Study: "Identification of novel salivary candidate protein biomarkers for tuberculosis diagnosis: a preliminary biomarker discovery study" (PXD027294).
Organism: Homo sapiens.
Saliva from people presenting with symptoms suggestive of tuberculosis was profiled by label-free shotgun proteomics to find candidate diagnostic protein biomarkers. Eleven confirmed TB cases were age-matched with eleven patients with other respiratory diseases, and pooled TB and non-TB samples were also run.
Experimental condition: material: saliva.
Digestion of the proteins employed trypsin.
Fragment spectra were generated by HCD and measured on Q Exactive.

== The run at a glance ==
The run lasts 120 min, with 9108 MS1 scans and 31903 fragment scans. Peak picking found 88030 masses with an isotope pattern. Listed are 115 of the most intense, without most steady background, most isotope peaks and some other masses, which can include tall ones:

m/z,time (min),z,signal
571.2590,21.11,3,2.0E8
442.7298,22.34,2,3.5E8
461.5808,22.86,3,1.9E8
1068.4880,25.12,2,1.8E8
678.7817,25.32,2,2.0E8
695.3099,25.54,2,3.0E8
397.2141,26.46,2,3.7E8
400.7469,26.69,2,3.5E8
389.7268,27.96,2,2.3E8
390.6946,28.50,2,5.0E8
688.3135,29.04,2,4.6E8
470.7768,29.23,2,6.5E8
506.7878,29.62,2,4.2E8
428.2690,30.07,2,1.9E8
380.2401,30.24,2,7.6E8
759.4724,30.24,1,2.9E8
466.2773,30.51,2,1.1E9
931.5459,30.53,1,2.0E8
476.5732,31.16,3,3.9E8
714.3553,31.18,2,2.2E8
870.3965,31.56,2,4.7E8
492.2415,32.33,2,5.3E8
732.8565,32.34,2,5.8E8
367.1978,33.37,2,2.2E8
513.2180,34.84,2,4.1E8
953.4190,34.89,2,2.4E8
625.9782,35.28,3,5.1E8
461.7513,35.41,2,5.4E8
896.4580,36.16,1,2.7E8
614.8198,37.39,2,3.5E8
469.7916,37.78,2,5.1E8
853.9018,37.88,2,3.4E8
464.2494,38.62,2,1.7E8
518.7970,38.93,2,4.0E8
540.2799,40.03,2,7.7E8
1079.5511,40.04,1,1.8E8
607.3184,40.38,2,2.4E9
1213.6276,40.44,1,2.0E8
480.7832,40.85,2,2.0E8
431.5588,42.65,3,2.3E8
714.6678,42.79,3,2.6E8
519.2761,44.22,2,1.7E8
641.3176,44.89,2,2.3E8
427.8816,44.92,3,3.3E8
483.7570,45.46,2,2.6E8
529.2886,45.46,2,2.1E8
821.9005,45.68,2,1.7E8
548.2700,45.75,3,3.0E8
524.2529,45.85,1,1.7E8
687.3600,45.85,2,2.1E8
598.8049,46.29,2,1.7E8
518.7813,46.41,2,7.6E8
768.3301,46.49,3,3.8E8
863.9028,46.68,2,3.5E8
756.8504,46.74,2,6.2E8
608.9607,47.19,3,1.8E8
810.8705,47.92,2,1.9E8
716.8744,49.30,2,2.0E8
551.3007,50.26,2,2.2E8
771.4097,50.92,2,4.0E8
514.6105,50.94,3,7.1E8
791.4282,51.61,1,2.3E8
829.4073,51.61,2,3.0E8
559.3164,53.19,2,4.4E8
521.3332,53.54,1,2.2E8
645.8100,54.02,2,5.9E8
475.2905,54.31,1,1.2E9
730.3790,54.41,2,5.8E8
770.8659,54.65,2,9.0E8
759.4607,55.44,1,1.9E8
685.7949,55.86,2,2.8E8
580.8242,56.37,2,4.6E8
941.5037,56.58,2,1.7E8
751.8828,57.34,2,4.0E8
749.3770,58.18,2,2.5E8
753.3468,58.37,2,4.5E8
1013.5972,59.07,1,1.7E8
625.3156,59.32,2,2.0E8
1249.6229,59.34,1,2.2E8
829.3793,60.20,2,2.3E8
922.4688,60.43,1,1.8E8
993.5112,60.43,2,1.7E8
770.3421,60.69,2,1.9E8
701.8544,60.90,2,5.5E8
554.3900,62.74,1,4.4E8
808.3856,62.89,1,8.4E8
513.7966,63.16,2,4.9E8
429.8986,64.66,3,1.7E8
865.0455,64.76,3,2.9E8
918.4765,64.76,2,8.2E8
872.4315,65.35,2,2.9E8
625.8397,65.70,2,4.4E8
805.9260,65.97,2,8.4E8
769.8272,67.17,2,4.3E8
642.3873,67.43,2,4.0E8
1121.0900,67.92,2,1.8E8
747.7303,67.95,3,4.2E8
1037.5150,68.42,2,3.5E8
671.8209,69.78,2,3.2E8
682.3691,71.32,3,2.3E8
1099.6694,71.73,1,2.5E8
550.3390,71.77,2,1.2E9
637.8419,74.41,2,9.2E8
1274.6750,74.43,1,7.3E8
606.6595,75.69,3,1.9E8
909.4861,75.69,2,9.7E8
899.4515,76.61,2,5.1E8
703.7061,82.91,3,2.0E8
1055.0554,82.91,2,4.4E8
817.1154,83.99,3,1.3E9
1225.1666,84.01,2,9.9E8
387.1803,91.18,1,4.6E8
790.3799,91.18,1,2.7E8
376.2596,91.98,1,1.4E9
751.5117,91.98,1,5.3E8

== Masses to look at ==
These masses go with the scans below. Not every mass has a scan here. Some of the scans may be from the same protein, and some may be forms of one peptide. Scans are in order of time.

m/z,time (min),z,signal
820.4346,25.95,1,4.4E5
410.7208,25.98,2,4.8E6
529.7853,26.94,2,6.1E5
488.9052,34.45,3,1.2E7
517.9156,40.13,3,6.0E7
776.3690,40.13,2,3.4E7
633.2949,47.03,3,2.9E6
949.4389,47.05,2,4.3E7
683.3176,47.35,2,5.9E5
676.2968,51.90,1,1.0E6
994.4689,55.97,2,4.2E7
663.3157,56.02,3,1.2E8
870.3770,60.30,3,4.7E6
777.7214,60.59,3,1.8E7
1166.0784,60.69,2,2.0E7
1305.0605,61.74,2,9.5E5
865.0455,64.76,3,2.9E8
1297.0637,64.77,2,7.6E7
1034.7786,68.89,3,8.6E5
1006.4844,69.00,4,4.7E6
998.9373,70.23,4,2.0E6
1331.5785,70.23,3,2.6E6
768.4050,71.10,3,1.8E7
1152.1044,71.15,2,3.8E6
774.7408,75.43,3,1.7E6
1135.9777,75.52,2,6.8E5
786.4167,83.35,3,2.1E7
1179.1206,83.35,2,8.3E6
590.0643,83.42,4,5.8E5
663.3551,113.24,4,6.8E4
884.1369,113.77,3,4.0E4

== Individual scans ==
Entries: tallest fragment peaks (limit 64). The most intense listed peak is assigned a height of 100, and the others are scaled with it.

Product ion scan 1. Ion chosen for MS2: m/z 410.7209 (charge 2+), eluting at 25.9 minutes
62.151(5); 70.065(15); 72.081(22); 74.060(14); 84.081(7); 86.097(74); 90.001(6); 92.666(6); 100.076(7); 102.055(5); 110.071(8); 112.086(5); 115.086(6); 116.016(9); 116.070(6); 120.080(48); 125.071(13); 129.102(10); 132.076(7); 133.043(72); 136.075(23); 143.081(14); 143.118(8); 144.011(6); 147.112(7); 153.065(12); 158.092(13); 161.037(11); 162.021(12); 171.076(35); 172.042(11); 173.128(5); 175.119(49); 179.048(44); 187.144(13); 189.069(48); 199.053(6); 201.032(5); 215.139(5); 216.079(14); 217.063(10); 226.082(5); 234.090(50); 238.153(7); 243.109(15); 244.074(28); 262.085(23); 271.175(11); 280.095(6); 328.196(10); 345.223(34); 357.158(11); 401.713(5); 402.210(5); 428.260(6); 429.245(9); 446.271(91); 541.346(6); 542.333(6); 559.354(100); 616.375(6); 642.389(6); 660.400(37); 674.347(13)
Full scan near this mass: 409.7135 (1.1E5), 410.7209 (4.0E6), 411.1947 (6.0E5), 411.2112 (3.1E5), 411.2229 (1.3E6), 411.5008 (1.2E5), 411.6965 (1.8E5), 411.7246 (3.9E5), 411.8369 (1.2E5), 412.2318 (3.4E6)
Peptide call: C[Carbamidomethyl]TLTGLR - 0.99
From: Immunoglobulin heavy constant alpha 1 (IGHA1, P01876) (or a close relative)
Matched peaks: 74.060 [Imm-T], 86.097 [Imm-L/I], 112.086 [Imm-R-NH3], 133.043 [a1], 158.092 [y1-NH3], 175.119 [y1], 187.144 [internal-TL-CO], 215.139 [internal-TL], 234.090 [a2], 244.074 [b2-H2O], 262.085 [b2], 271.175 [y2-NH3], 328.196 [y3-NH3], 345.223 [y3], 357.158 [b3-H2O], 401.713 [p-H2O^2], 402.210 [p-NH3^2], 428.260 [y4-H2O], 429.245 [y4-NH3], 446.271 [y4], 541.346 [y5-H2O], 542.333 [y5-NH3], 559.354 [y5], 642.389 [y6-H2O], 660.400 [y6]

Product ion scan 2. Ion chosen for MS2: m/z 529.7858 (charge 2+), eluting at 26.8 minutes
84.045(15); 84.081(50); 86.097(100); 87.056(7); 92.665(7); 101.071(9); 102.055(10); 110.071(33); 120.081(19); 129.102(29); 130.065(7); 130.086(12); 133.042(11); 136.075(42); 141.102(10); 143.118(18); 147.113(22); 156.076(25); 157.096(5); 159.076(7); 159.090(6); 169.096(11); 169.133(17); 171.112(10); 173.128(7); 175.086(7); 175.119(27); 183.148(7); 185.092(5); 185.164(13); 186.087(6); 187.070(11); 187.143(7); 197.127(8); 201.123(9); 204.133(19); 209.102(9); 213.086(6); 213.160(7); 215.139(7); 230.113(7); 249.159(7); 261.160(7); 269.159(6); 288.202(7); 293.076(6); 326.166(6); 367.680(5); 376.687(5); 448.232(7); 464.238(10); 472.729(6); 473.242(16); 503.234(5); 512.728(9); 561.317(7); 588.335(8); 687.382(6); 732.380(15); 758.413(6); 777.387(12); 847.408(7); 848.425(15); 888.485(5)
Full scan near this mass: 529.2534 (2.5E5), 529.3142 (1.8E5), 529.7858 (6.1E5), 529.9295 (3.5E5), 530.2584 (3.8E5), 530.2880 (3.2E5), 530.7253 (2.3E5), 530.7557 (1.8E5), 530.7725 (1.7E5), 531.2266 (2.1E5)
Peptide call: LPATQC[Carbamidomethyl]LAGK - 0.99
From: Immunoglobulin heavy constant alpha 1 (IGHA1, P01876)
Matched peaks: 84.045 [Imm-Q-NH3], 84.081 [Imm-K-NH3], 86.097 [Imm-L/I], 101.071 [Imm-Q], 129.102 [y1-H2O], 130.086 [y1-NH3], 133.042 [Imm-C(cam)], 147.113 [y1], 183.148 [a2], 204.133 [y2], 464.238 [y9-H2O^2], 473.242 [y9^2], 777.387 [y7], 848.425 [y8]

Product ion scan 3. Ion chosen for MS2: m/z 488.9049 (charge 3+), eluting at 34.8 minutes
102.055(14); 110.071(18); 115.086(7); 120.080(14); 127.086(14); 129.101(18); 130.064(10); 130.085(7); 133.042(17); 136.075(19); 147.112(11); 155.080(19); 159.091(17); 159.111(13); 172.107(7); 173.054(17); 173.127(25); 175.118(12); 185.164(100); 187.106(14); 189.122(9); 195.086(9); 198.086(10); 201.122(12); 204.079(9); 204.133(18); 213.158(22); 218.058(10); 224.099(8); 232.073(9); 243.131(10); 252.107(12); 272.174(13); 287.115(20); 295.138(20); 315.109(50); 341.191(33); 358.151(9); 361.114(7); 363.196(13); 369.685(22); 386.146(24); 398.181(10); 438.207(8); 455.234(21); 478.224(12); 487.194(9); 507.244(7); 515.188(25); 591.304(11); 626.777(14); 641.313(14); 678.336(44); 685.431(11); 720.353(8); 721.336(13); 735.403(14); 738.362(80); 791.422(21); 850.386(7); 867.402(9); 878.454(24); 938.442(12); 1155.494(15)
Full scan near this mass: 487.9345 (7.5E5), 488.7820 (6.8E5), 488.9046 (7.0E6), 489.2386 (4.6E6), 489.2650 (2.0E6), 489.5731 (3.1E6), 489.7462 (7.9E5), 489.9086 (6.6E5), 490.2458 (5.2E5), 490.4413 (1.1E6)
Peptide call: VLPGC[Carbamidomethyl]AEPWNHGK - 0.99
From: Immunoglobulin heavy constant alpha 1 (IGHA1, P01876)
Matched peaks: 102.055 [Imm-E], 110.071 [Imm-H], 127.086 [internal-PG-CO], 129.101 [y1-H2O], 130.085 [y1-NH3], 133.042 [Imm-C(cam)], 147.112 [y1], 155.080 [internal-PG], 159.091 [Imm-W], 185.164 [a2], 187.106 [y2-NH3], 195.086 [internal-HG], 204.079 [internal-C[Carbamidomethyl]A-CO], 204.133 [y2], 213.158 [b2], 218.058 [internal-GC[Carbamidomethyl]], 232.073 [internal-C[Carbamidomethyl]A], 252.107 [internal-NH], 315.109 [internal-PGC[Carbamidomethyl]], 341.191 [y3], 361.114 [internal-C[Carbamidomethyl]AE], 369.685 [y6^2], 386.146 [internal-PGC[Carbamidomethyl]A], 398.181 [internal-PWN], 438.207 [y4-NH3], 455.234 [y4], 515.188 [internal-PGC[Carbamidomethyl]AE], 626.777 [y11^2], 641.313 [y5], 721.336 [y6-NH3], 738.362 [y6], 850.386 [y7-NH3], 867.402 [y7], 938.442 [y8], 1155.494 [y10]

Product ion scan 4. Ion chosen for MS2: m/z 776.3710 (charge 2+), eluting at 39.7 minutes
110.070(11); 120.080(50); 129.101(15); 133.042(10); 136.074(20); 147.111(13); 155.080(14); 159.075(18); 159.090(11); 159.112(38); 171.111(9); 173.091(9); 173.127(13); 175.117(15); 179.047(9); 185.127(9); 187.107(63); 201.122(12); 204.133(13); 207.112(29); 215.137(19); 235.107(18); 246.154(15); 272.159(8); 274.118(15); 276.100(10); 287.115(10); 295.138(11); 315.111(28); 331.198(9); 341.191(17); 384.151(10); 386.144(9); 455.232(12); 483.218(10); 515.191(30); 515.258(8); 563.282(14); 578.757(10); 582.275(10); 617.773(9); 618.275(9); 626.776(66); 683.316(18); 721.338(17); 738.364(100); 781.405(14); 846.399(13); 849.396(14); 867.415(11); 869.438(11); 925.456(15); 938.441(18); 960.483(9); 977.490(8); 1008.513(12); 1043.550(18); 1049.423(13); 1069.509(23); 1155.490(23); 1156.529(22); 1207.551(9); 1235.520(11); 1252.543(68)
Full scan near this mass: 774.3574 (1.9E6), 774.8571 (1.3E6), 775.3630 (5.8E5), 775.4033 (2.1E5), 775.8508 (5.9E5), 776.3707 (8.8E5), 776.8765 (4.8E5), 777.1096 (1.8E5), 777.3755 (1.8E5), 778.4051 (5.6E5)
Relative to scan 3, this peptide measures about 87.03 Da heavier. Shared peaks include scan 3's y1, y2, y3, y4, y6, y8, y10 and y11^2.
Peptide call: SVLPGC[Carbamidomethyl]AEPWNHGK - 0.99
From: Immunoglobulin heavy constant alpha 1 (IGHA1, P01876)
Matched peaks: 110.070 [Imm-H], 129.101 [y1-H2O], 133.042 [Imm-C(cam)], 147.111 [y1], 155.080 [internal-PG], 159.090 [Imm-W], 159.112 [a2], 187.107 [b2], 204.133 [y2], 315.111 [internal-PGC[Carbamidomethyl]], 341.191 [y3], 386.144 [internal-PGC[Carbamidomethyl]A], 455.232 [y4], 515.191 [internal-PGC[Carbamidomethyl]AE], 617.773 [y11-H2O^2], 618.275 [y11-H2O^2+i], 626.776 [y11^2], 683.316 [y12^2], 721.338 [y6-NH3], 738.364 [y6], 849.396 [y7-H2O], 938.441 [y8], 1155.490 [y10], 1235.520 [y11-NH3], 1252.543 [y11]

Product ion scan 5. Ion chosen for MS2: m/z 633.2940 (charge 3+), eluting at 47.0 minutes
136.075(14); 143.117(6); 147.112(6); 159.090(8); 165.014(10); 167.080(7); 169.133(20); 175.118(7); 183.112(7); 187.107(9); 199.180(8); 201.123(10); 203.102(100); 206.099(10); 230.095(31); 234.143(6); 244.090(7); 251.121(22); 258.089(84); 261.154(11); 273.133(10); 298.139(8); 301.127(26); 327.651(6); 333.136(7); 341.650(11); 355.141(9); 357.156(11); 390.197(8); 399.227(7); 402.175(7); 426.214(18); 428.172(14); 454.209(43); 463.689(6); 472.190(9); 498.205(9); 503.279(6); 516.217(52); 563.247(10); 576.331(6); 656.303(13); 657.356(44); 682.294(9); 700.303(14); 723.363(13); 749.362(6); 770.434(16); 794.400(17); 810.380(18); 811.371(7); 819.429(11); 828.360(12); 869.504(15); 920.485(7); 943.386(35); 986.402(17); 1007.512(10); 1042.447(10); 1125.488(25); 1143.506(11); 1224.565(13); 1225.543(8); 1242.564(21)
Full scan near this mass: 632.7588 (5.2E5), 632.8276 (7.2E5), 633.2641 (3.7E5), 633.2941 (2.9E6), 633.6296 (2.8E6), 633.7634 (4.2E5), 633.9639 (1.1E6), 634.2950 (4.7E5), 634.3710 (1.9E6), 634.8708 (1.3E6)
Peptide call: HYTNPSQDVTVPC[Carbamidomethyl]PVPS - 0.99
From: Immunoglobulin heavy constant alpha 1 (IGHA1, P01876)
Matched peaks: 136.075 [Imm-Y], 183.112 [internal-VT-H2O], 201.123 [internal-VT], 203.102 [y2], 230.095 [internal-PC[Carbamidomethyl]-CO], 244.090 [internal-QD], 258.089 [internal-PC[Carbamidomethyl]], 273.133 [a2], 301.127 [b2], 341.650 [b6-H2O^2], 355.141 [internal-PC[Carbamidomethyl]P], 357.156 [internal-VPC[Carbamidomethyl]], 399.227 [y4], 402.175 [b3], 428.172 [internal-PSQD], 454.209 [internal-VPC[Carbamidomethyl]P], 463.689 [b8-NH3^2], 472.190 [b8^2], 498.205 [b4-H2O], 516.217 [b4], 563.247 [b10-H2O^2], 656.303 [y6], 682.294 [b6-H2O], 700.303 [b6], 828.360 [b7], 943.386 [b8], 1042.447 [b9], 1125.488 [b10-H2O], 1143.506 [b10], 1224.565 [b11-H2O], 1225.543 [b11-NH3], 1242.564 [b11]

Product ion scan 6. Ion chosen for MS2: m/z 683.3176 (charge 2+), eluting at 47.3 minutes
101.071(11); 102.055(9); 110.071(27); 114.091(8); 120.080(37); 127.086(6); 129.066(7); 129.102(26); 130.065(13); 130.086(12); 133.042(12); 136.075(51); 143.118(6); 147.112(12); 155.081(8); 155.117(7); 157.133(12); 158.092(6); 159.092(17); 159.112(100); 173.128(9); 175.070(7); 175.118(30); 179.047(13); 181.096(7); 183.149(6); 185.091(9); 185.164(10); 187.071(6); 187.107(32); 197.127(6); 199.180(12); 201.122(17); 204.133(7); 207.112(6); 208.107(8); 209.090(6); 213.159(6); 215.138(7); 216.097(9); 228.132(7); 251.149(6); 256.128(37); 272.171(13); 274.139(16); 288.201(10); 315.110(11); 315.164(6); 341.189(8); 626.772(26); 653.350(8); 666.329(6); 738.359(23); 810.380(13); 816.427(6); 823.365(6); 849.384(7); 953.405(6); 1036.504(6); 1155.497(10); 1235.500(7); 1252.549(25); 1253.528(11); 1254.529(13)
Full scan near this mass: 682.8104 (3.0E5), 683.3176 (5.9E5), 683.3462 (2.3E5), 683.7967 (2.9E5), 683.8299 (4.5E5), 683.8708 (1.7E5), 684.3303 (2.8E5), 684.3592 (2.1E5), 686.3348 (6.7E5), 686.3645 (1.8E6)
Compared with scan 3, the neutral mass is about 99.07 Da lighter. Recurring here: that scan's y1, y2, y3, y6, y10 and y11^2.
Peptide call: LPGC[Carbamidomethyl]AEPWNHGK - 0.99
From: Immunoglobulin heavy constant alpha 1 (IGHA1, P01876)
Matched peaks: 102.055 [Imm-E], 110.071 [Imm-H], 129.102 [y1-H2O], 130.086 [y1-NH3], 133.042 [Imm-C(cam)], 147.112 [y1], 159.092 [Imm-W], 183.149 [a2], 187.107 [y2-NH3], 204.133 [y2], 315.110 [internal-PGC[Carbamidomethyl]], 341.189 [y3], 626.772 [y11^2], 738.359 [y6], 1155.497 [y10], 1252.549 [y11]

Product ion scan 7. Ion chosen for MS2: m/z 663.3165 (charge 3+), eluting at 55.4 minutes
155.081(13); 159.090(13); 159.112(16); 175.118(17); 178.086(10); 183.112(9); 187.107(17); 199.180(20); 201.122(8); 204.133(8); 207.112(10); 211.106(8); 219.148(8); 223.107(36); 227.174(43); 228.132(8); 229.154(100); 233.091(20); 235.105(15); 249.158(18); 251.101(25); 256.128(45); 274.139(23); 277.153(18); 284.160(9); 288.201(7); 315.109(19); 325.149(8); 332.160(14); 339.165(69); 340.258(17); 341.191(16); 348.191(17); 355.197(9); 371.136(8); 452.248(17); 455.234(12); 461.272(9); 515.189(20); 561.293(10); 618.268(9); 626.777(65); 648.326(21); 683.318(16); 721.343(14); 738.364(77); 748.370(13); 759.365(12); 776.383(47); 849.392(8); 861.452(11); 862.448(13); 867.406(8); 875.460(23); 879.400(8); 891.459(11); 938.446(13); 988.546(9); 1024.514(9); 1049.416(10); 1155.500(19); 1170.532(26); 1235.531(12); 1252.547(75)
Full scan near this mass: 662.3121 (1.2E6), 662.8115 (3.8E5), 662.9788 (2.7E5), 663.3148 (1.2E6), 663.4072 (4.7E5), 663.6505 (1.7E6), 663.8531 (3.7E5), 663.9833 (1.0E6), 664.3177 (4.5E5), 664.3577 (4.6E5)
Compared with scan 4, this peptide measures about 436.20 Da heavier. Recurring here: that scan's y3, y4, y6, y8, y10, y11, y11^2 and y12^2.
Peptide call: YSVSSVLPGC[Carbamidomethyl]AEPWNHGK - 0.99
From: Immunoglobulin heavy constant alpha 1 (IGHA1, P01876)
Matched peaks: 155.081 [internal-PG], 159.090 [Imm-W], 187.107 [y2-NH3], 204.133 [y2], 223.107 [a2], 233.091 [b2-H2O], 251.101 [b2], 256.128 [internal-SVS-H2O], 274.139 [internal-SVS], 315.109 [internal-PGC[Carbamidomethyl]], 332.160 [b3-H2O], 341.191 [y3], 455.234 [y4], 515.189 [internal-PGC[Carbamidomethyl]AE], 618.268 [y11-NH3^2], 626.777 [y11^2], 683.318 [y12^2], 721.343 [y6-NH3], 738.364 [y6], 849.392 [y7-H2O], 867.406 [y7], 938.446 [y8], 1155.500 [y10], 1235.531 [y11-NH3], 1252.547 [y11]

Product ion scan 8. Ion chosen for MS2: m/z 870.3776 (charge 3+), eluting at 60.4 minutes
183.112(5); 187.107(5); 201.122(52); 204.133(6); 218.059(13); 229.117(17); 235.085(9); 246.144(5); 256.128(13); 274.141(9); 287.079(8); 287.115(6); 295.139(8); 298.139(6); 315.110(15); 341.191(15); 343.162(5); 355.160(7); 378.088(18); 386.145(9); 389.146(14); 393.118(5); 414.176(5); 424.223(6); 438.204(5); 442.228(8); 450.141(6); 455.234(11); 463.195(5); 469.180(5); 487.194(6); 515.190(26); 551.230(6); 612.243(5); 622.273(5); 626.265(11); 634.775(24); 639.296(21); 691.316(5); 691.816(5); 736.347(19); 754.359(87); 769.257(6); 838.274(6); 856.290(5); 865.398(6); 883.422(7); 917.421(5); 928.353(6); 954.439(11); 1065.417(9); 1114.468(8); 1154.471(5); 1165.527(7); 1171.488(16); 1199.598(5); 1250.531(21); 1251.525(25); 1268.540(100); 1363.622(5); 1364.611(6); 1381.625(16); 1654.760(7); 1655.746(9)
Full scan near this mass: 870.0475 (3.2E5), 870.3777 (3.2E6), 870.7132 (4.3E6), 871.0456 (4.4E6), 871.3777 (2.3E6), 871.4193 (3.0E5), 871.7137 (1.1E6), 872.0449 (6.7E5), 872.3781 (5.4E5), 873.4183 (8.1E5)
Compared with scan 7, the neutral mass is about 621.18 Da heavier. Shared peaks include scan 7's y2, y3 and y4.
Peptide call: DLC[Carbamidomethyl]GC[Carbamidomethyl]YSVSSVLPGC[Carbamidomethyl]AEPW[Oxidation]NHGK - 0.65 or DLC[Carbamidomethyl]GC[Carbamidomethyl]YSVSSVLPGC[Carbamidomethyl]AEP[Oxidation]WNHGK - 0.05
Localization is not certain.
From: Immunoglobulin heavy constant alpha 1 (IGHA1, P01876), if the peptide is right
Matched peaks, assuming the first: 187.107 [y2-NH3], 201.122 [a2], 204.133 [y2], 218.059 [internal-C[Carbamidomethyl]G], 229.117 [b2], 256.128 [internal-SVS-H2O], 274.141 [internal-SVS], 298.139 [internal-AEP], 315.110 [internal-PGC[Carbamidomethyl]], 341.191 [y3], 378.088 [internal-C[Carbamidomethyl]GC[Carbamidomethyl]], 386.145 [internal-PGC[Carbamidomethyl]A], 389.146 [b3], 414.176 [internal-PW[Oxidation]N], 438.204 [y4-NH3], 455.234 [y4], 515.190 [internal-PGC[Carbamidomethyl]AE], 551.230 [internal-PW[Oxidation]NH], 612.243 [internal-PGC[Carbamidomethyl]AEP], 626.265 [y11-NH3^2], 634.775 [y11^2], 691.316 [y12^2], 691.816 [y12^2+i], 754.359 [y6], 769.257 [b6], 838.274 [b7-H2O], 856.290 [b7], 865.398 [y7-H2O], 954.439 [y8], 1114.468 [y9], 1154.471 [y10-NH3], 1171.488 [y10], 1250.531 [y11-H2O], 1251.525 [y11-NH3], 1268.540 [y11], 1363.622 [y12-H2O], 1381.625 [y12], 1654.760 [y15]

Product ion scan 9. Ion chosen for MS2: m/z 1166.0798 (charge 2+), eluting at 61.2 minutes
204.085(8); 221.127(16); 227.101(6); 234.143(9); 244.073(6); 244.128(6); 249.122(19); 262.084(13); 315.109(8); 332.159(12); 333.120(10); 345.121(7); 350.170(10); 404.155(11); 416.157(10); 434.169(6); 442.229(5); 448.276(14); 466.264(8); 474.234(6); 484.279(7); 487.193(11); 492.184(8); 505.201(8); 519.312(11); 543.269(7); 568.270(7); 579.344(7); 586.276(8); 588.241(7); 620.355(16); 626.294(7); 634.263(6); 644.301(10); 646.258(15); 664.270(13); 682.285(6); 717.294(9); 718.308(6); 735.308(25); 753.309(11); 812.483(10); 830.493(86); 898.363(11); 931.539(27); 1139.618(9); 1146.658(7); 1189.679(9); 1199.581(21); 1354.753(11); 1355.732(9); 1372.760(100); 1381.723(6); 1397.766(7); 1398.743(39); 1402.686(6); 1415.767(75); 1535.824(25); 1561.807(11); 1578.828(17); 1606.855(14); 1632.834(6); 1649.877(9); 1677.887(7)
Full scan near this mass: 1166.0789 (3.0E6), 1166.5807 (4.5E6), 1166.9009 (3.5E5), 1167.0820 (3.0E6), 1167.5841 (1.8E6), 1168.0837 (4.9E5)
Peptide call: TFTC[Carbamidomethyl]TAAYPESK[Carbamyl]TPLTATLSK - 0.90
From: Immunoglobulin heavy constant alpha 1 (IGHA1, P01876)
Matched peaks: 221.127 [a2], 227.101 [internal-PE], 234.143 [y2], 244.073 [internal-TC[Carbamidomethyl]-H2O], 244.128 [internal-TAA], 249.122 [b2], 262.084 [internal-TC[Carbamidomethyl]], 315.109 [internal-C[Carbamidomethyl]TA-H2O], 332.159 [b3-H2O], 333.120 [internal-C[Carbamidomethyl]TA], 350.170 [b3], 404.155 [internal-C[Carbamidomethyl]TAA], 434.169 [internal-TC[Carbamidomethyl]TA], 448.276 [y4], 492.184 [b4-H2O], 519.312 [y5], 586.276 [internal-PESK[Carbamyl]T], 620.355 [y6], 664.270 [b6-H2O], 682.285 [b6], 735.308 [b7-H2O], 753.309 [b7], 812.483 [y8-H2O], 830.493 [y8], 898.363 [b8-H2O], 931.539 [y9], 1189.679 [y11], 1397.766 [y13-H2O], 1398.743 [y13-NH3], 1415.767 [y13], 1561.807 [y14-NH3], 1578.828 [y14], 1632.834 [y15-NH3], 1649.877 [y15]

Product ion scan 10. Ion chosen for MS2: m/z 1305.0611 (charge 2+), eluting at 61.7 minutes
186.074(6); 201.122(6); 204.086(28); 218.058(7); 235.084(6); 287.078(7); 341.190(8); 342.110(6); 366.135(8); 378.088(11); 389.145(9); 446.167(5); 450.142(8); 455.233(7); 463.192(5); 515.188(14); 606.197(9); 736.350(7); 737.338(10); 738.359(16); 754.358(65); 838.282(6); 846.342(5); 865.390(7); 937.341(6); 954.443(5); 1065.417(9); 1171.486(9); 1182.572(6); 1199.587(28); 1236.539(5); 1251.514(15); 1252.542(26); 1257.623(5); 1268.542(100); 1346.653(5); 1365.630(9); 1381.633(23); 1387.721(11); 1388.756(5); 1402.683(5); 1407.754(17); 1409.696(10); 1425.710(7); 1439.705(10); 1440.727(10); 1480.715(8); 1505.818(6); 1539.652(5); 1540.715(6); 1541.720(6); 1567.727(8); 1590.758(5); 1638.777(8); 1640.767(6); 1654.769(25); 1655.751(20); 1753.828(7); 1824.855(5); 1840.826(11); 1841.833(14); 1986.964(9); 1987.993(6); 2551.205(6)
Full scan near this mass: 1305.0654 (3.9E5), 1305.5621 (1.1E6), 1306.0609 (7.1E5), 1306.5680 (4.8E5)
Peptide call: DLC[Carbamidomethyl]GC[Carbamidomethyl]YSVSSVLPGC[Carbamidomethyl]AEPW[Oxidation]NHGK - 0.65 or DLC[Carbamidomethyl]GC[Carbamidomethyl]YSVSSVLPGC[Carbamidomethyl]AEP[Oxidation]WNHGK - 0.05
Localization is not certain.
From: Immunoglobulin heavy constant alpha 1 (IGHA1, P01876), if the peptide is right
Matched peaks, assuming the first: 201.122 [a2], 218.058 [internal-C[Carbamidomethyl]G], 341.190 [y3], 378.088 [internal-C[Carbamidomethyl]GC[Carbamidomethyl]], 389.145 [b3], 446.167 [b4], 455.233 [y4], 515.188 [internal-PGC[Carbamidomethyl]AE], 606.197 [b5], 737.338 [y6-NH3], 754.358 [y6], 838.282 [b7-H2O], 865.390 [y7-H2O], 937.341 [b8-H2O], 954.443 [y8], 1171.486 [y10], 1251.514 [y11-NH3], 1268.542 [y11], 1381.633 [y12], 1480.715 [y13], 1567.727 [y14], 1654.769 [y15], 1753.828 [y16], 1840.826 [y17], 1841.833 [y17+i]

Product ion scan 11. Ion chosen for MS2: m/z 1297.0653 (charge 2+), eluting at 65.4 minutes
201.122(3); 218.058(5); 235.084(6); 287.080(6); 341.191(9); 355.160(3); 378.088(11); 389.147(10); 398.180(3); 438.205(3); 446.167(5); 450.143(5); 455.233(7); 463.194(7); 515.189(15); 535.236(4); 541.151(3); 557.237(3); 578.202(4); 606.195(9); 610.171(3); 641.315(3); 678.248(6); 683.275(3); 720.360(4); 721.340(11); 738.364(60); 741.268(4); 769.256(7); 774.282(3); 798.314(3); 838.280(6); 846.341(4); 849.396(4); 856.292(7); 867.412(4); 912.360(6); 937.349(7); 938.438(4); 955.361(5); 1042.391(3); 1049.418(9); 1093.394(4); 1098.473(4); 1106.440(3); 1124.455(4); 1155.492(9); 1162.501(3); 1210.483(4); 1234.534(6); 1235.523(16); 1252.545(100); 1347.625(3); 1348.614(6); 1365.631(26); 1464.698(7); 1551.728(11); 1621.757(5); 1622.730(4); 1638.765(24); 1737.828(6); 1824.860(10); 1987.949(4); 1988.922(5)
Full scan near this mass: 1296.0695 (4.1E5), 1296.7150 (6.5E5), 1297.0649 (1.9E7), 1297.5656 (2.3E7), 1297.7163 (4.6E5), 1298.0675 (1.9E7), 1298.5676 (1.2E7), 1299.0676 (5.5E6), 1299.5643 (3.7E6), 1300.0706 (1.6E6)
Relative to scan 7, the neutral mass is about 605.19 Da heavier. Recurring here: that scan's y3, y4, y6, y7, y8, y10 and y11. Moved by the same mass: that scan's b2 to 856.292 (b7 here).
Peptide call: DLC[Carbamidomethyl]GC[Carbamidomethyl]YSVSSVLPGC[Carbamidomethyl]AEPWNHGK - 0.99
From: Immunoglobulin heavy constant alpha 1 (IGHA1, P01876)
Matched peaks: 201.122 [a2], 218.058 [internal-C[Carbamidomethyl]G], 341.191 [y3], 378.088 [internal-C[Carbamidomethyl]GC[Carbamidomethyl]], 389.147 [b3], 398.180 [internal-PWN], 438.205 [y4-NH3], 446.167 [b4], 455.233 [y4], 515.189 [internal-PGC[Carbamidomethyl]AE], 535.236 [internal-PWNH], 541.151 [internal-C[Carbamidomethyl]GC[Carbamidomethyl]Y], 578.202 [a5], 606.195 [b5], 641.315 [y5], 721.340 [y6-NH3], 738.364 [y6], 741.268 [a6], 769.256 [b6], 838.280 [b7-H2O], 849.396 [y7-H2O], 856.292 [b7], 867.412 [y7], 937.349 [b8-H2O], 938.438 [y8], 955.361 [b8], 1042.391 [b9], 1098.473 [y9], 1155.492 [y10], 1210.483 [b11-H2O], 1234.534 [y11-H2O], 1235.523 [y11-NH3], 1252.545 [y11], 1347.625 [y12-H2O], 1348.614 [y12-NH3], 1365.631 [y12], 1464.698 [y13], 1551.728 [y14], 1638.765 [y15], 1737.828 [y16], 1824.860 [y17]

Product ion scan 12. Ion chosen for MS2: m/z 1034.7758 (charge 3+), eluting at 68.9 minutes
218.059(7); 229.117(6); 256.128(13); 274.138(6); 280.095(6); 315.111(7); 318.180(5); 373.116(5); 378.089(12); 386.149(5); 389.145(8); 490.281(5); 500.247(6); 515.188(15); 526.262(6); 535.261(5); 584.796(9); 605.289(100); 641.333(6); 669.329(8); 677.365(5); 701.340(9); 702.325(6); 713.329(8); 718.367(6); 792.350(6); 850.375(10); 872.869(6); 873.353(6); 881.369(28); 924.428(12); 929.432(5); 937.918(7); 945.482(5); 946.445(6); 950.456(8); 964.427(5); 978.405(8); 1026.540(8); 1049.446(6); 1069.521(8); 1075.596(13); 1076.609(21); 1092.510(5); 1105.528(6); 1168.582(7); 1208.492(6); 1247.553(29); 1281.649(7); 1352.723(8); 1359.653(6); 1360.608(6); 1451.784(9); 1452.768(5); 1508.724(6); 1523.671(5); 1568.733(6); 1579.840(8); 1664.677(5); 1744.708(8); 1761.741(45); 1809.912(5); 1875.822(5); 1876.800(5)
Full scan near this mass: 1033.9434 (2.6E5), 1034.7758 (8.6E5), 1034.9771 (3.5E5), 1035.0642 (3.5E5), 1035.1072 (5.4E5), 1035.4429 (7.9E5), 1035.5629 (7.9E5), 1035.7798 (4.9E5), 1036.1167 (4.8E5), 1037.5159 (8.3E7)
Relative to scan 11, this peptide measures about 509.19 Da heavier. Recurring here: scan 11's b3. Moved by the same mass: scan 11's y3 to 850.375 (y7 here), y4 to 964.427 (y8 here), y6 to 1247.553 (y10 here), y10 to 1664.677 (y14 here), y11 to 1761.741 (y15 here).
Peptide call: DLC[Carbamidomethyl]GC[Carbamidomethyl]YSVSSVLPGC[Carbamidomethyl]AEPWNHGKTFTC[Carbamidomethyl] - 0.90
From: Immunoglobulin heavy constant alpha 1 (IGHA1, P01876)
Matched peaks: 229.117 [b2], 256.128 [internal-SVS-H2O], 274.138 [internal-SVS], 280.095 [y2], 315.111 [internal-PGC[Carbamidomethyl]], 378.089 [internal-C[Carbamidomethyl]GC[Carbamidomethyl]], 386.149 [internal-PGC[Carbamidomethyl]A], 389.145 [b3], 515.188 [internal-PGC[Carbamidomethyl]AE], 713.329 [y6], 850.375 [y7], 872.869 [y15-NH3^2], 881.369 [y15^2], 937.918 [y16^2], 964.427 [y8], 1247.553 [y10], 1664.677 [y14], 1744.708 [y15-NH3], 1761.741 [y15]

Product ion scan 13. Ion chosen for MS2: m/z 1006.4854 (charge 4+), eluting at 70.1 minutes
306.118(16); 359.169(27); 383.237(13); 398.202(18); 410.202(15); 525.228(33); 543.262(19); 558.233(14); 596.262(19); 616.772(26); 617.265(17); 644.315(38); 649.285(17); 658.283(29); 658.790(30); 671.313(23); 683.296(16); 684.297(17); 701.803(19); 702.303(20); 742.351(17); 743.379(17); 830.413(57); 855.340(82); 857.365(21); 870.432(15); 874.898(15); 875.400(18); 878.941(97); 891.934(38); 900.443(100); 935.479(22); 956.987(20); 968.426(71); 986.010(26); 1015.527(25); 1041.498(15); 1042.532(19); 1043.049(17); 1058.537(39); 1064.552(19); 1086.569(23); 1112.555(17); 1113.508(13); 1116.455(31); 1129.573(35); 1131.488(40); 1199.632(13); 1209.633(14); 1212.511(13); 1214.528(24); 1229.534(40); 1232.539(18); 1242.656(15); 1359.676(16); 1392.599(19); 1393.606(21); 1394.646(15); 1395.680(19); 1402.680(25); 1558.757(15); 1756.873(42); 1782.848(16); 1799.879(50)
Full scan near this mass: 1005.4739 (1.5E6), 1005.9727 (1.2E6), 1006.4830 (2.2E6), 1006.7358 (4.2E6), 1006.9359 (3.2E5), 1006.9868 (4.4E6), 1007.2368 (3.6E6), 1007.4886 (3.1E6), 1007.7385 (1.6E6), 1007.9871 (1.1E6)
Peptide call: NFPPSQDASGDLYTTSSQLTLPATQC[Carbamidomethyl]LAGK[Carbamyl]SVTC[Carbamidomethyl]HVK - 0.40
From: Immunoglobulin heavy constant alpha 1 (IGHA1, P01876), if the peptide is right
Matched peaks: 359.169 [b3], 383.237 [y3], 398.202 [internal-PATQ], 410.202 [internal-PPSQ], 525.228 [internal-PPSQD], 558.233 [internal-PATQC[Carbamidomethyl]], 596.262 [internal-PPSQDA], 644.315 [y5], 671.313 [b6], 743.379 [y6], 830.413 [y7], 857.365 [b8], 891.934 [y16-NH3^2], 900.443 [y16^2], 956.987 [y17^2], 1041.498 [y9-NH3], 1058.537 [y9], 1112.555 [y10-NH3], 1116.455 [b11], 1129.573 [y10], 1212.511 [b12-NH3], 1229.534 [b12], 1242.656 [y11], 1392.599 [b13], 1393.606 [b13+i], 1402.680 [y12], 1782.848 [y16-NH3], 1799.879 [y16]

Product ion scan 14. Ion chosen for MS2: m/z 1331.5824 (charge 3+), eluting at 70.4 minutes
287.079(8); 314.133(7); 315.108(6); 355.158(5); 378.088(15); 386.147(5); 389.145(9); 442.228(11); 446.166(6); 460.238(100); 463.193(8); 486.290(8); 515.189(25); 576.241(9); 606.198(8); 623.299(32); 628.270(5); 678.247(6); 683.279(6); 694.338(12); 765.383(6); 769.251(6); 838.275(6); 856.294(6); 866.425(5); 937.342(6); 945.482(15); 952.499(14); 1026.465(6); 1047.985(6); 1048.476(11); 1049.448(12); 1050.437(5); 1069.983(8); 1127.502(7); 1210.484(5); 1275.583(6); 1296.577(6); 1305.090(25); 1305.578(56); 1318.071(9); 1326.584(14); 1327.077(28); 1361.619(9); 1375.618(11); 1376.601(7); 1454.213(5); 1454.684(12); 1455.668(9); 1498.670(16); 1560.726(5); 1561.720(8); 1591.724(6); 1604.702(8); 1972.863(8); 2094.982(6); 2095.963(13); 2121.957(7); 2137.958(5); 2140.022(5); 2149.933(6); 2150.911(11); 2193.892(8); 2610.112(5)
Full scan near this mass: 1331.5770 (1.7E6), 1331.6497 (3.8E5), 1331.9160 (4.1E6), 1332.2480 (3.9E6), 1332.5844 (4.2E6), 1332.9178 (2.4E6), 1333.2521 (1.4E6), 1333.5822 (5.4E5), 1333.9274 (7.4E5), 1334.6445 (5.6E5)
Peptide call: unknown

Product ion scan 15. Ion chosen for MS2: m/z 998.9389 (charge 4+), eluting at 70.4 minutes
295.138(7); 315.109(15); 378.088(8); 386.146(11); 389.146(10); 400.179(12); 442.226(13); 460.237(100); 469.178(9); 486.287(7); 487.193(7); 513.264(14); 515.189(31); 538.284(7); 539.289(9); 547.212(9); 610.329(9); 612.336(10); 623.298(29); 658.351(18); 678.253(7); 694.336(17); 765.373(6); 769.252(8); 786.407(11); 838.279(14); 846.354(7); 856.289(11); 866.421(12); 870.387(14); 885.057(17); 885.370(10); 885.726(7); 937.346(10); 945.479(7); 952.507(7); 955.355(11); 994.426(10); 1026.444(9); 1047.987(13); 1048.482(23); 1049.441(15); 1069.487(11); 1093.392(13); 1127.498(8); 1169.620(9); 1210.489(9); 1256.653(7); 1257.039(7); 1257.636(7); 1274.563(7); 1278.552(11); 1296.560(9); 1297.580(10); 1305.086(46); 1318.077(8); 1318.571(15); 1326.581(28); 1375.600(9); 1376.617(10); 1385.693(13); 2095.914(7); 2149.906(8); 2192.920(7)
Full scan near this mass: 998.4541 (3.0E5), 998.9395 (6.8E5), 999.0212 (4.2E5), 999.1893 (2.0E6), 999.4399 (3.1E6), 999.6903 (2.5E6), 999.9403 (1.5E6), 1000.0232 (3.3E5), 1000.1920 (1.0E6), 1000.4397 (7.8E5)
Peptide call: DLC[Carbamidomethyl]GC[Carbamidomethyl]YSVSSVLPGC[Carbamidomethyl]AEPWNHGK[Carbamyl]TFTC[Carbamidomethyl]TAAYPESK - 0.30
From: Immunoglobulin heavy constant alpha 1 (IGHA1, P01876), if the peptide is right
Matched peaks: 315.109 [internal-PGC[Carbamidomethyl]], 378.088 [internal-C[Carbamidomethyl]GC[Carbamidomethyl]], 386.146 [internal-PGC[Carbamidomethyl]A], 389.146 [b3], 442.226 [y4-H2O], 460.237 [y4], 515.189 [internal-PGC[Carbamidomethyl]AE], 623.298 [y5], 694.336 [y6], 765.373 [y7], 769.252 [b6], 838.279 [b7-H2O], 856.289 [b7], 866.421 [y8], 937.346 [b8-H2O], 955.355 [b8], 994.426 [p-H2O^4], 1026.444 [y9], 1069.487 [y18^2], 1127.498 [y10], 1210.489 [b11-H2O], 1274.563 [y11], 1318.077 [y23-NH3^2], 1318.571 [y23-NH3^2+i], 1326.581 [y23^2], 1375.600 [y12]

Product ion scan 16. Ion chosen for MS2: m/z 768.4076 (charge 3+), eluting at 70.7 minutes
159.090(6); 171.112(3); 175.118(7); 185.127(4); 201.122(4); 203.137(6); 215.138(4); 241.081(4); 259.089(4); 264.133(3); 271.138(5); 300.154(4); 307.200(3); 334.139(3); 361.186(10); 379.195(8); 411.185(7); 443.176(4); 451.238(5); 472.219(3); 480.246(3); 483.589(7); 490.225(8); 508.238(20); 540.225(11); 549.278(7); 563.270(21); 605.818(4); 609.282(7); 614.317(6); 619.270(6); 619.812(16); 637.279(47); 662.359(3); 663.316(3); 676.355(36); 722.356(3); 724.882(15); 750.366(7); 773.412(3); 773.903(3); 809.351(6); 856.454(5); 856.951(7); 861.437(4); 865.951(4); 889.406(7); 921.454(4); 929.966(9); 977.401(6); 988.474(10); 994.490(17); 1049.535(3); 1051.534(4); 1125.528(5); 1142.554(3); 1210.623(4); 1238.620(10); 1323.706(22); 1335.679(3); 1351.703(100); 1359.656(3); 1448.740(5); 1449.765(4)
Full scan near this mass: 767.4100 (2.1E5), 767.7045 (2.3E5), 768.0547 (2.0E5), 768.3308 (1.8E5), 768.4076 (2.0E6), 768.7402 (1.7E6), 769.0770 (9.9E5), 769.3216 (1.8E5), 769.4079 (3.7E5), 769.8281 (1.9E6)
Peptide call: SGNTFRPEVHLLPPPSEELAL - 0.99
From: Immunoglobulin heavy constant alpha 1 (IGHA1, P01876) (or a close relative)
Matched peaks: 185.127 [y2-H2O], 203.137 [y2], 241.081 [internal-EE-H2O], 259.089 [internal-EE], 379.195 [internal-PPPS], 411.185 [internal-PPSE], 443.176 [internal-PSEE], 508.238 [internal-PPPSE], 540.225 [internal-PPSEE], 563.270 [b10^2], 619.812 [b11^2], 637.279 [internal-PPPSEE], 663.316 [b6], 676.355 [b12^2], 724.882 [b13^2], 773.412 [b14^2], 889.406 [b8], 921.454 [b17-NH3^2], 929.966 [b17^2], 988.474 [b9], 994.490 [b18^2], 1125.528 [b10], 1210.623 [a11], 1238.620 [b11], 1323.706 [a12], 1351.703 [b12], 1448.740 [b13]

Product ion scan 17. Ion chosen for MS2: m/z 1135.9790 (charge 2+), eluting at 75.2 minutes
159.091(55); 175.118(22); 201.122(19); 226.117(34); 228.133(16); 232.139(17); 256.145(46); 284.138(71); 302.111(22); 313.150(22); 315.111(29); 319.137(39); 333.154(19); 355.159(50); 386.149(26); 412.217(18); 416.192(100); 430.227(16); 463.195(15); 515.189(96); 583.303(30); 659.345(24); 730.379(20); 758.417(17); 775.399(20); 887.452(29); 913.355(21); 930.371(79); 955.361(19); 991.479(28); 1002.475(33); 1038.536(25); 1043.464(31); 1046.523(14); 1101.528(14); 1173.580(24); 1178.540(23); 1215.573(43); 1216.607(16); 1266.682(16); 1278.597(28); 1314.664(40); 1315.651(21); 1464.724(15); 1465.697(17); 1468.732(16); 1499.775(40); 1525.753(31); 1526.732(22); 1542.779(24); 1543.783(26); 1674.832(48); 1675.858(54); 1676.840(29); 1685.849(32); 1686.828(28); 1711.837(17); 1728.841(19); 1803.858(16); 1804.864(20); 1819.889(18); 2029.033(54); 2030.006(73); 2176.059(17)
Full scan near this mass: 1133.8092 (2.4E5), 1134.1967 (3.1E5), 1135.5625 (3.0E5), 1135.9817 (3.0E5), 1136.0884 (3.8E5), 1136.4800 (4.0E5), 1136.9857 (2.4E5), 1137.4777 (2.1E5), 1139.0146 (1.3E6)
Compared with scan 11, this peptide measures about 322.17 Da lighter. Shared peaks include scan 11's b8. Moved by the same mass: scan 11's y5 to 319.137 (y2 here), y6 to 416.192 (y3 here), y11 to 930.371 (y8 here), y12 to 1043.464 (y9 here).
Peptide call: DLC[Carbamidomethyl]GC[Carbamidomethyl]YSVSSVLPGC[Carbamidomethyl]AEPWN - 0.85
From: Immunoglobulin heavy constant alpha 1 (IGHA1, P01876)
Matched peaks: 159.091 [Imm-W], 201.122 [a2], 302.111 [y2-NH3], 319.137 [y2], 416.192 [y3], 913.355 [y8-NH3], 930.371 [y8], 955.361 [b8], 1043.464 [y9]

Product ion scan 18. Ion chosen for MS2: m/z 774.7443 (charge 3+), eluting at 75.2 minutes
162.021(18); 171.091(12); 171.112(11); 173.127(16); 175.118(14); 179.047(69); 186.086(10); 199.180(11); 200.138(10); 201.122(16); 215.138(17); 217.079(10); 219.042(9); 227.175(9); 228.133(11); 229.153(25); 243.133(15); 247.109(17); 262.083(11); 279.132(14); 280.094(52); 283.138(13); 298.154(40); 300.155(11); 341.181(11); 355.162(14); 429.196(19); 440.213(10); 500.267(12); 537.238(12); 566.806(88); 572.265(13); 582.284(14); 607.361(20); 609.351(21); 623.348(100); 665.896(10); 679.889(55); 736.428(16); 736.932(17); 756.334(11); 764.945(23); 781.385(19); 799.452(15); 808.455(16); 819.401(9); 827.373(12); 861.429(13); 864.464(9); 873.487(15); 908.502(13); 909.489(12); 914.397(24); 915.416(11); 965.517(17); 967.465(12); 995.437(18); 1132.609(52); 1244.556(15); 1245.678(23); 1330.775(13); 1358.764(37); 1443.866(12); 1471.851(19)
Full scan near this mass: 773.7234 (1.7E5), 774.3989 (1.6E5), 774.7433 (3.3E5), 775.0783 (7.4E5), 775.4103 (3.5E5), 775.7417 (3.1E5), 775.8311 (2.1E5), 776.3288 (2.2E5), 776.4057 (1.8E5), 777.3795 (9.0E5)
Peptide call: LSLHRPALEDLLLGSEANLTC[Carbamidomethyl] - 0.99
From: Immunoglobulin heavy constant alpha 1 (IGHA1, P01876) (or a close relative)
Matched peaks: 171.112 [internal-LG], 173.127 [a2], 179.047 [y1], 186.086 [internal-AN], 199.180 [internal-LL-CO], 200.138 [internal-NL-CO], 201.122 [b2], 215.138 [internal-LT], 217.079 [internal-SE], 227.175 [internal-LL], 228.133 [internal-NL], 243.133 [internal-LE], 262.083 [y2-H2O], 280.094 [y2], 429.196 [internal-ALED], 566.806 [b10^2], 607.361 [b5], 623.348 [b11^2], 679.889 [b12^2], 736.428 [b13^2], 736.932 [b13^2+i], 764.945 [b14^2], 799.452 [b15-H2O^2], 808.455 [b15^2], 864.464 [b16-NH3^2], 908.502 [b17^2], 965.517 [b18^2], 1132.609 [b10], 1245.678 [b11], 1330.775 [a12], 1358.764 [b12], 1443.866 [a13], 1471.851 [b13]

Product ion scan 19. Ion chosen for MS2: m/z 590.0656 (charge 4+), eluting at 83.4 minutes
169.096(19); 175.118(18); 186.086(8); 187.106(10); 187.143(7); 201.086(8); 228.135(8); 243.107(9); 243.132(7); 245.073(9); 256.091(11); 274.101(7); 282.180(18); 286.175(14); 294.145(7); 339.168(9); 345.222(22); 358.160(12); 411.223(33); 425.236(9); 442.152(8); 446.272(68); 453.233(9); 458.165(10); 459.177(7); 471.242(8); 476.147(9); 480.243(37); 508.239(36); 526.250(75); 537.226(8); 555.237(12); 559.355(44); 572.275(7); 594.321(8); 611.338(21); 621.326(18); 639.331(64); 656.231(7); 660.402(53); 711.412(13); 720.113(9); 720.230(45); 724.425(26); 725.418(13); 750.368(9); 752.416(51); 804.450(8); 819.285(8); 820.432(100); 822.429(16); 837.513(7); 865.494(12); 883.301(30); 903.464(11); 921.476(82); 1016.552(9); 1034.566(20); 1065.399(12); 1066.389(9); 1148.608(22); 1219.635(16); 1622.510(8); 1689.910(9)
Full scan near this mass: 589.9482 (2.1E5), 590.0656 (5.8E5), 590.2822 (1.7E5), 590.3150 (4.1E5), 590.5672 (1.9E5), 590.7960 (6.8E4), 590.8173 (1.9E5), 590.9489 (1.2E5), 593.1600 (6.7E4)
Relative to scan 1, this peptide measures about 1536.81 Da heavier. Recurring here: that scan's y1, y3, y4, y5 and y6.
Peptide call: PALEDLLLGSEANLTC[Carbamidomethyl]TLTGLR - 0.99
From: Immunoglobulin heavy constant alpha 1 (IGHA1, P01876) (or a close relative)
Matched peaks: 169.096 [b2], 175.118 [y1], 186.086 [internal-AN], 201.086 [internal-EA], 228.135 [internal-NL], 243.132 [internal-LE], 256.091 [internal-GSE-H2O], 274.101 [internal-GSE], 282.180 [b3], 345.222 [y3], 358.160 [internal-LED], 411.223 [b4], 446.272 [y4], 471.242 [internal-LEDL], 508.239 [b5-H2O], 526.250 [b5], 559.355 [y5], 611.338 [a6], 621.326 [b6-H2O], 639.331 [b6], 660.402 [y6], 724.425 [a7], 752.416 [b7], 820.432 [y7], 865.494 [b8], 903.464 [y8-H2O], 921.476 [y8], 1016.552 [y9-H2O], 1034.566 [y9], 1148.608 [y10], 1219.635 [y11]

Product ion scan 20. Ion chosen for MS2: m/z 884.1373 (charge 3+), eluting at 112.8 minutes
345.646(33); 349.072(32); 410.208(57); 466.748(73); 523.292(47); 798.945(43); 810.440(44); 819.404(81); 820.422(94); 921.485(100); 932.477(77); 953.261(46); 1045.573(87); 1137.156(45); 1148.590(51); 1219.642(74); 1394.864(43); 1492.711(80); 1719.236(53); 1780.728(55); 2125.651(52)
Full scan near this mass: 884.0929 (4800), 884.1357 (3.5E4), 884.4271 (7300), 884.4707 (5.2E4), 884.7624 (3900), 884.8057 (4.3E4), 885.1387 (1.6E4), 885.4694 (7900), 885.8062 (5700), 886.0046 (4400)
Relative to scan 19, the neutral mass is about 293.16 Da heavier. Shared peaks include that scan's y7, y8, y10 and y11. Shifted by that mass: that scan's b5 to 819.404 (b7 here), b6 to 932.477 (b8 here), b7 to 1045.573 (b9 here).
Peptide call: HRPALEDLLLGSEANLTC[Carbamidomethyl]TLTGLR - 0.90
From: Immunoglobulin heavy constant alpha 1 (IGHA1, P01876) (or a close relative)
Matched peaks: 410.208 [b7^2], 466.748 [b8^2], 523.292 [b9^2], 819.404 [b7], 820.422 [y7], 921.485 [y8], 932.477 [b8], 1045.573 [b9], 1148.590 [y10], 1219.642 [y11], 1492.711 [y14]

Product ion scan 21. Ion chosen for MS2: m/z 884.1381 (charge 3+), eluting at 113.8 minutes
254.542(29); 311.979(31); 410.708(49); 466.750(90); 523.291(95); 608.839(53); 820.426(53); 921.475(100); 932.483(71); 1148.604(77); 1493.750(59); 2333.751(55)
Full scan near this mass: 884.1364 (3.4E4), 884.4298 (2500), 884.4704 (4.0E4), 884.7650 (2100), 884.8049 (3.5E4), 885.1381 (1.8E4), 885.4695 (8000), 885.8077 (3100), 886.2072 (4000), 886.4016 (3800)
The same precursor as scan 20. Shared peaks include that scan's b8, b8^2, b9^2, y7, y8 and y10.
Peptide call: HRPALEDLLLGSEANLTC[Carbamidomethyl]TLTGLR - 0.60
From: Immunoglobulin heavy constant alpha 1 (IGHA1, P01876) (or a close relative), if the peptide is right
Matched peaks: 466.750 [b8^2], 523.291 [b9^2], 820.426 [y7], 921.475 [y8], 932.483 [b8], 1148.604 [y10]

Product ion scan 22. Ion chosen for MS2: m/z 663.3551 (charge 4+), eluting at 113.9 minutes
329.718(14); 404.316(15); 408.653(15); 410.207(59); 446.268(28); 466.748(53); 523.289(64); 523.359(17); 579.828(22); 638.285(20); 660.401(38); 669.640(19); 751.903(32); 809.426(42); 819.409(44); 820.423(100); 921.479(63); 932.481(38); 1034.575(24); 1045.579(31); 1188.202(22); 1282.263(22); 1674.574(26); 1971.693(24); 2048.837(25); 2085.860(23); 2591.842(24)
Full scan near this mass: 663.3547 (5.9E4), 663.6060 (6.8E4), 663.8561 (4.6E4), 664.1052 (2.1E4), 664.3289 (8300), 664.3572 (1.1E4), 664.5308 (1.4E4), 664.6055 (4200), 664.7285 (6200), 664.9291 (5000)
The same neutral mass as scan 20, in a different charge state. Shared peaks include scan 20's b7, b7^2, b8, b8^2, b9, b9^2, y7 and y8.
Peptide call: HRPALEDLLLGSEANLTC[Carbamidomethyl]TLTGLR - 0.90
From: Immunoglobulin heavy constant alpha 1 (IGHA1, P01876) (or a close relative)
Matched peaks: 410.207 [b7^2], 446.268 [y4], 466.748 [b8^2], 523.289 [b9^2], 579.828 [b10^2], 660.401 [y6], 751.903 [b14^2], 819.409 [b7], 820.423 [y7], 921.479 [y8], 932.481 [b8], 1034.575 [y9], 1045.579 [b9]

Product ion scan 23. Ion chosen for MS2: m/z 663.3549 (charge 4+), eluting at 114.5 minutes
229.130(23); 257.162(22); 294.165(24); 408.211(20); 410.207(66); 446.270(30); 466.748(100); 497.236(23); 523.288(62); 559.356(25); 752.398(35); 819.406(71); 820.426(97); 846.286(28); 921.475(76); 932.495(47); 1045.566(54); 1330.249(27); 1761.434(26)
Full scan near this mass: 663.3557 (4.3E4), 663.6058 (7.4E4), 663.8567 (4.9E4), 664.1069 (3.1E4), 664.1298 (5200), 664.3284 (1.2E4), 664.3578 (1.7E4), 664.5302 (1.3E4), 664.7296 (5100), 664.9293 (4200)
Same neutral mass as scan 20, at another charge, but 2 min later. Recurring here: that scan's b7, b7^2, b8, b8^2, b9, b9^2, y7 and y8.
Peptide call: HRPALEDLLLGSEANLTC[Carbamidomethyl]TLTGLR - 0.90
From: Immunoglobulin heavy constant alpha 1 (IGHA1, P01876) (or a close relative)
Matched peaks: 294.165 [b2], 410.207 [b7^2], 446.270 [y4], 466.748 [b8^2], 523.288 [b9^2], 559.356 [y5], 819.406 [b7], 820.426 [y7], 921.475 [y8], 932.495 [b8], 1045.566 [b9]

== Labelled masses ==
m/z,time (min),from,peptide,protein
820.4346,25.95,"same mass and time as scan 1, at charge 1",C[Carbamidomethyl]TLTGLR,IGHA1 (or a close relative)
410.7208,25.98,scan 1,C[Carbamidomethyl]TLTGLR,IGHA1 (or a close relative)
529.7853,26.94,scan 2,LPATQC[Carbamidomethyl]LAGK,IGHA1
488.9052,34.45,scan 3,VLPGC[Carbamidomethyl]AEPWNHGK,IGHA1
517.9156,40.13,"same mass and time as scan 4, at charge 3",SVLPGC[Carbamidomethyl]AEPWNHGK,IGHA1
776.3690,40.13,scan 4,SVLPGC[Carbamidomethyl]AEPWNHGK,IGHA1
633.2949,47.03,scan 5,HYTNPSQDVTVPC[Carbamidomethyl]PVPS,IGHA1
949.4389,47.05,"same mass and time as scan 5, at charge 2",HYTNPSQDVTVPC[Carbamidomethyl]PVPS,IGHA1
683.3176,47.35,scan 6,LPGC[Carbamidomethyl]AEPWNHGK,IGHA1
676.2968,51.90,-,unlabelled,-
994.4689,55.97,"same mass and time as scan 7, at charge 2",YSVSSVLPGC[Carbamidomethyl]AEPWNHGK,IGHA1
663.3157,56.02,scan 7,YSVSSVLPGC[Carbamidomethyl]AEPWNHGK,IGHA1
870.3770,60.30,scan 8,DLC[Carbamidomethyl]GC[Carbamidomethyl]YSVSSVLPGC[Carbamidomethyl]AEPW[Oxidation]NHGK (uncertain),"IGHA1, if the peptide is right"
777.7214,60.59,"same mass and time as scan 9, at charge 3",TFTC[Carbamidomethyl]TAAYPESK[Carbamyl]TPLTATLSK,IGHA1
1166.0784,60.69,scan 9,TFTC[Carbamidomethyl]TAAYPESK[Carbamyl]TPLTATLSK,IGHA1
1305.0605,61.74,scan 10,DLC[Carbamidomethyl]GC[Carbamidomethyl]YSVSSVLPGC[Carbamidomethyl]AEPW[Oxidation]NHGK (uncertain),"IGHA1, if the peptide is right"
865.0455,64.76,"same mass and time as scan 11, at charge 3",DLC[Carbamidomethyl]GC[Carbamidomethyl]YSVSSVLPGC[Carbamidomethyl]AEPWNHGK,IGHA1
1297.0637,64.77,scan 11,DLC[Carbamidomethyl]GC[Carbamidomethyl]YSVSSVLPGC[Carbamidomethyl]AEPWNHGK,IGHA1
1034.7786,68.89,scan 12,DLC[Carbamidomethyl]GC[Carbamidomethyl]YSVSSVLPGC[Carbamidomethyl]AEPWNHGKTFTC[Carbamidomethyl],IGHA1
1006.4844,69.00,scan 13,NFPPSQDASGDLYTTSSQLTLPATQC[Carbamidomethyl]LAGK[Carbamyl]SVTC[Carbamidomethyl]HVK (only a guess),"IGHA1, if the peptide is right"
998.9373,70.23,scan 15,DLC[Carbamidomethyl]GC[Carbamidomethyl]YSVSSVLPGC[Carbamidomethyl]AEPWNHGK[Carbamyl]TFTC[Carbamidomethyl]TAAYPESK (only a guess),"IGHA1, if the peptide is right"
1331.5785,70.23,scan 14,unlabelled,-
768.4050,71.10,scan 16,SGNTFRPEVHLLPPPSEELAL,IGHA1 (or a close relative)
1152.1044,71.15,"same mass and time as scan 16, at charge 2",SGNTFRPEVHLLPPPSEELAL,IGHA1 (or a close relative)
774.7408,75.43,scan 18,LSLHRPALEDLLLGSEANLTC[Carbamidomethyl],IGHA1 (or a close relative)
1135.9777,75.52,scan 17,DLC[Carbamidomethyl]GC[Carbamidomethyl]YSVSSVLPGC[Carbamidomethyl]AEPWN,IGHA1
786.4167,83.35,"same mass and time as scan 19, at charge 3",PALEDLLLGSEANLTC[Carbamidomethyl]TLTGLR,IGHA1 (or a close relative)
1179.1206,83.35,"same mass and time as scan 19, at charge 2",PALEDLLLGSEANLTC[Carbamidomethyl]TLTGLR,IGHA1 (or a close relative)
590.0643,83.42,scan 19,PALEDLLLGSEANLTC[Carbamidomethyl]TLTGLR,IGHA1 (or a close relative)
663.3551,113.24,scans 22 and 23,HRPALEDLLLGSEANLTC[Carbamidomethyl]TLTGLR,IGHA1 (or a close relative)
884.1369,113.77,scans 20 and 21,HRPALEDLLLGSEANLTC[Carbamidomethyl]TLTGLR,IGHA1 (or a close relative)

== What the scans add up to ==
- Scans 1, 2, 3, 4, 5, 6, 7, 9, 11, 12, 16, 17, 18, 19, 20, 22 and 23: 15 peptides of Immunoglobulin heavy constant alpha 1 (IGHA1, P01876). These scans cover residues 72-81, 89-105, 127-153 and 178-242 of its 398 residues. 5 of the peptides could also come from a close relative. Scans 8, 10, 13, 15 and 21 may belong here too.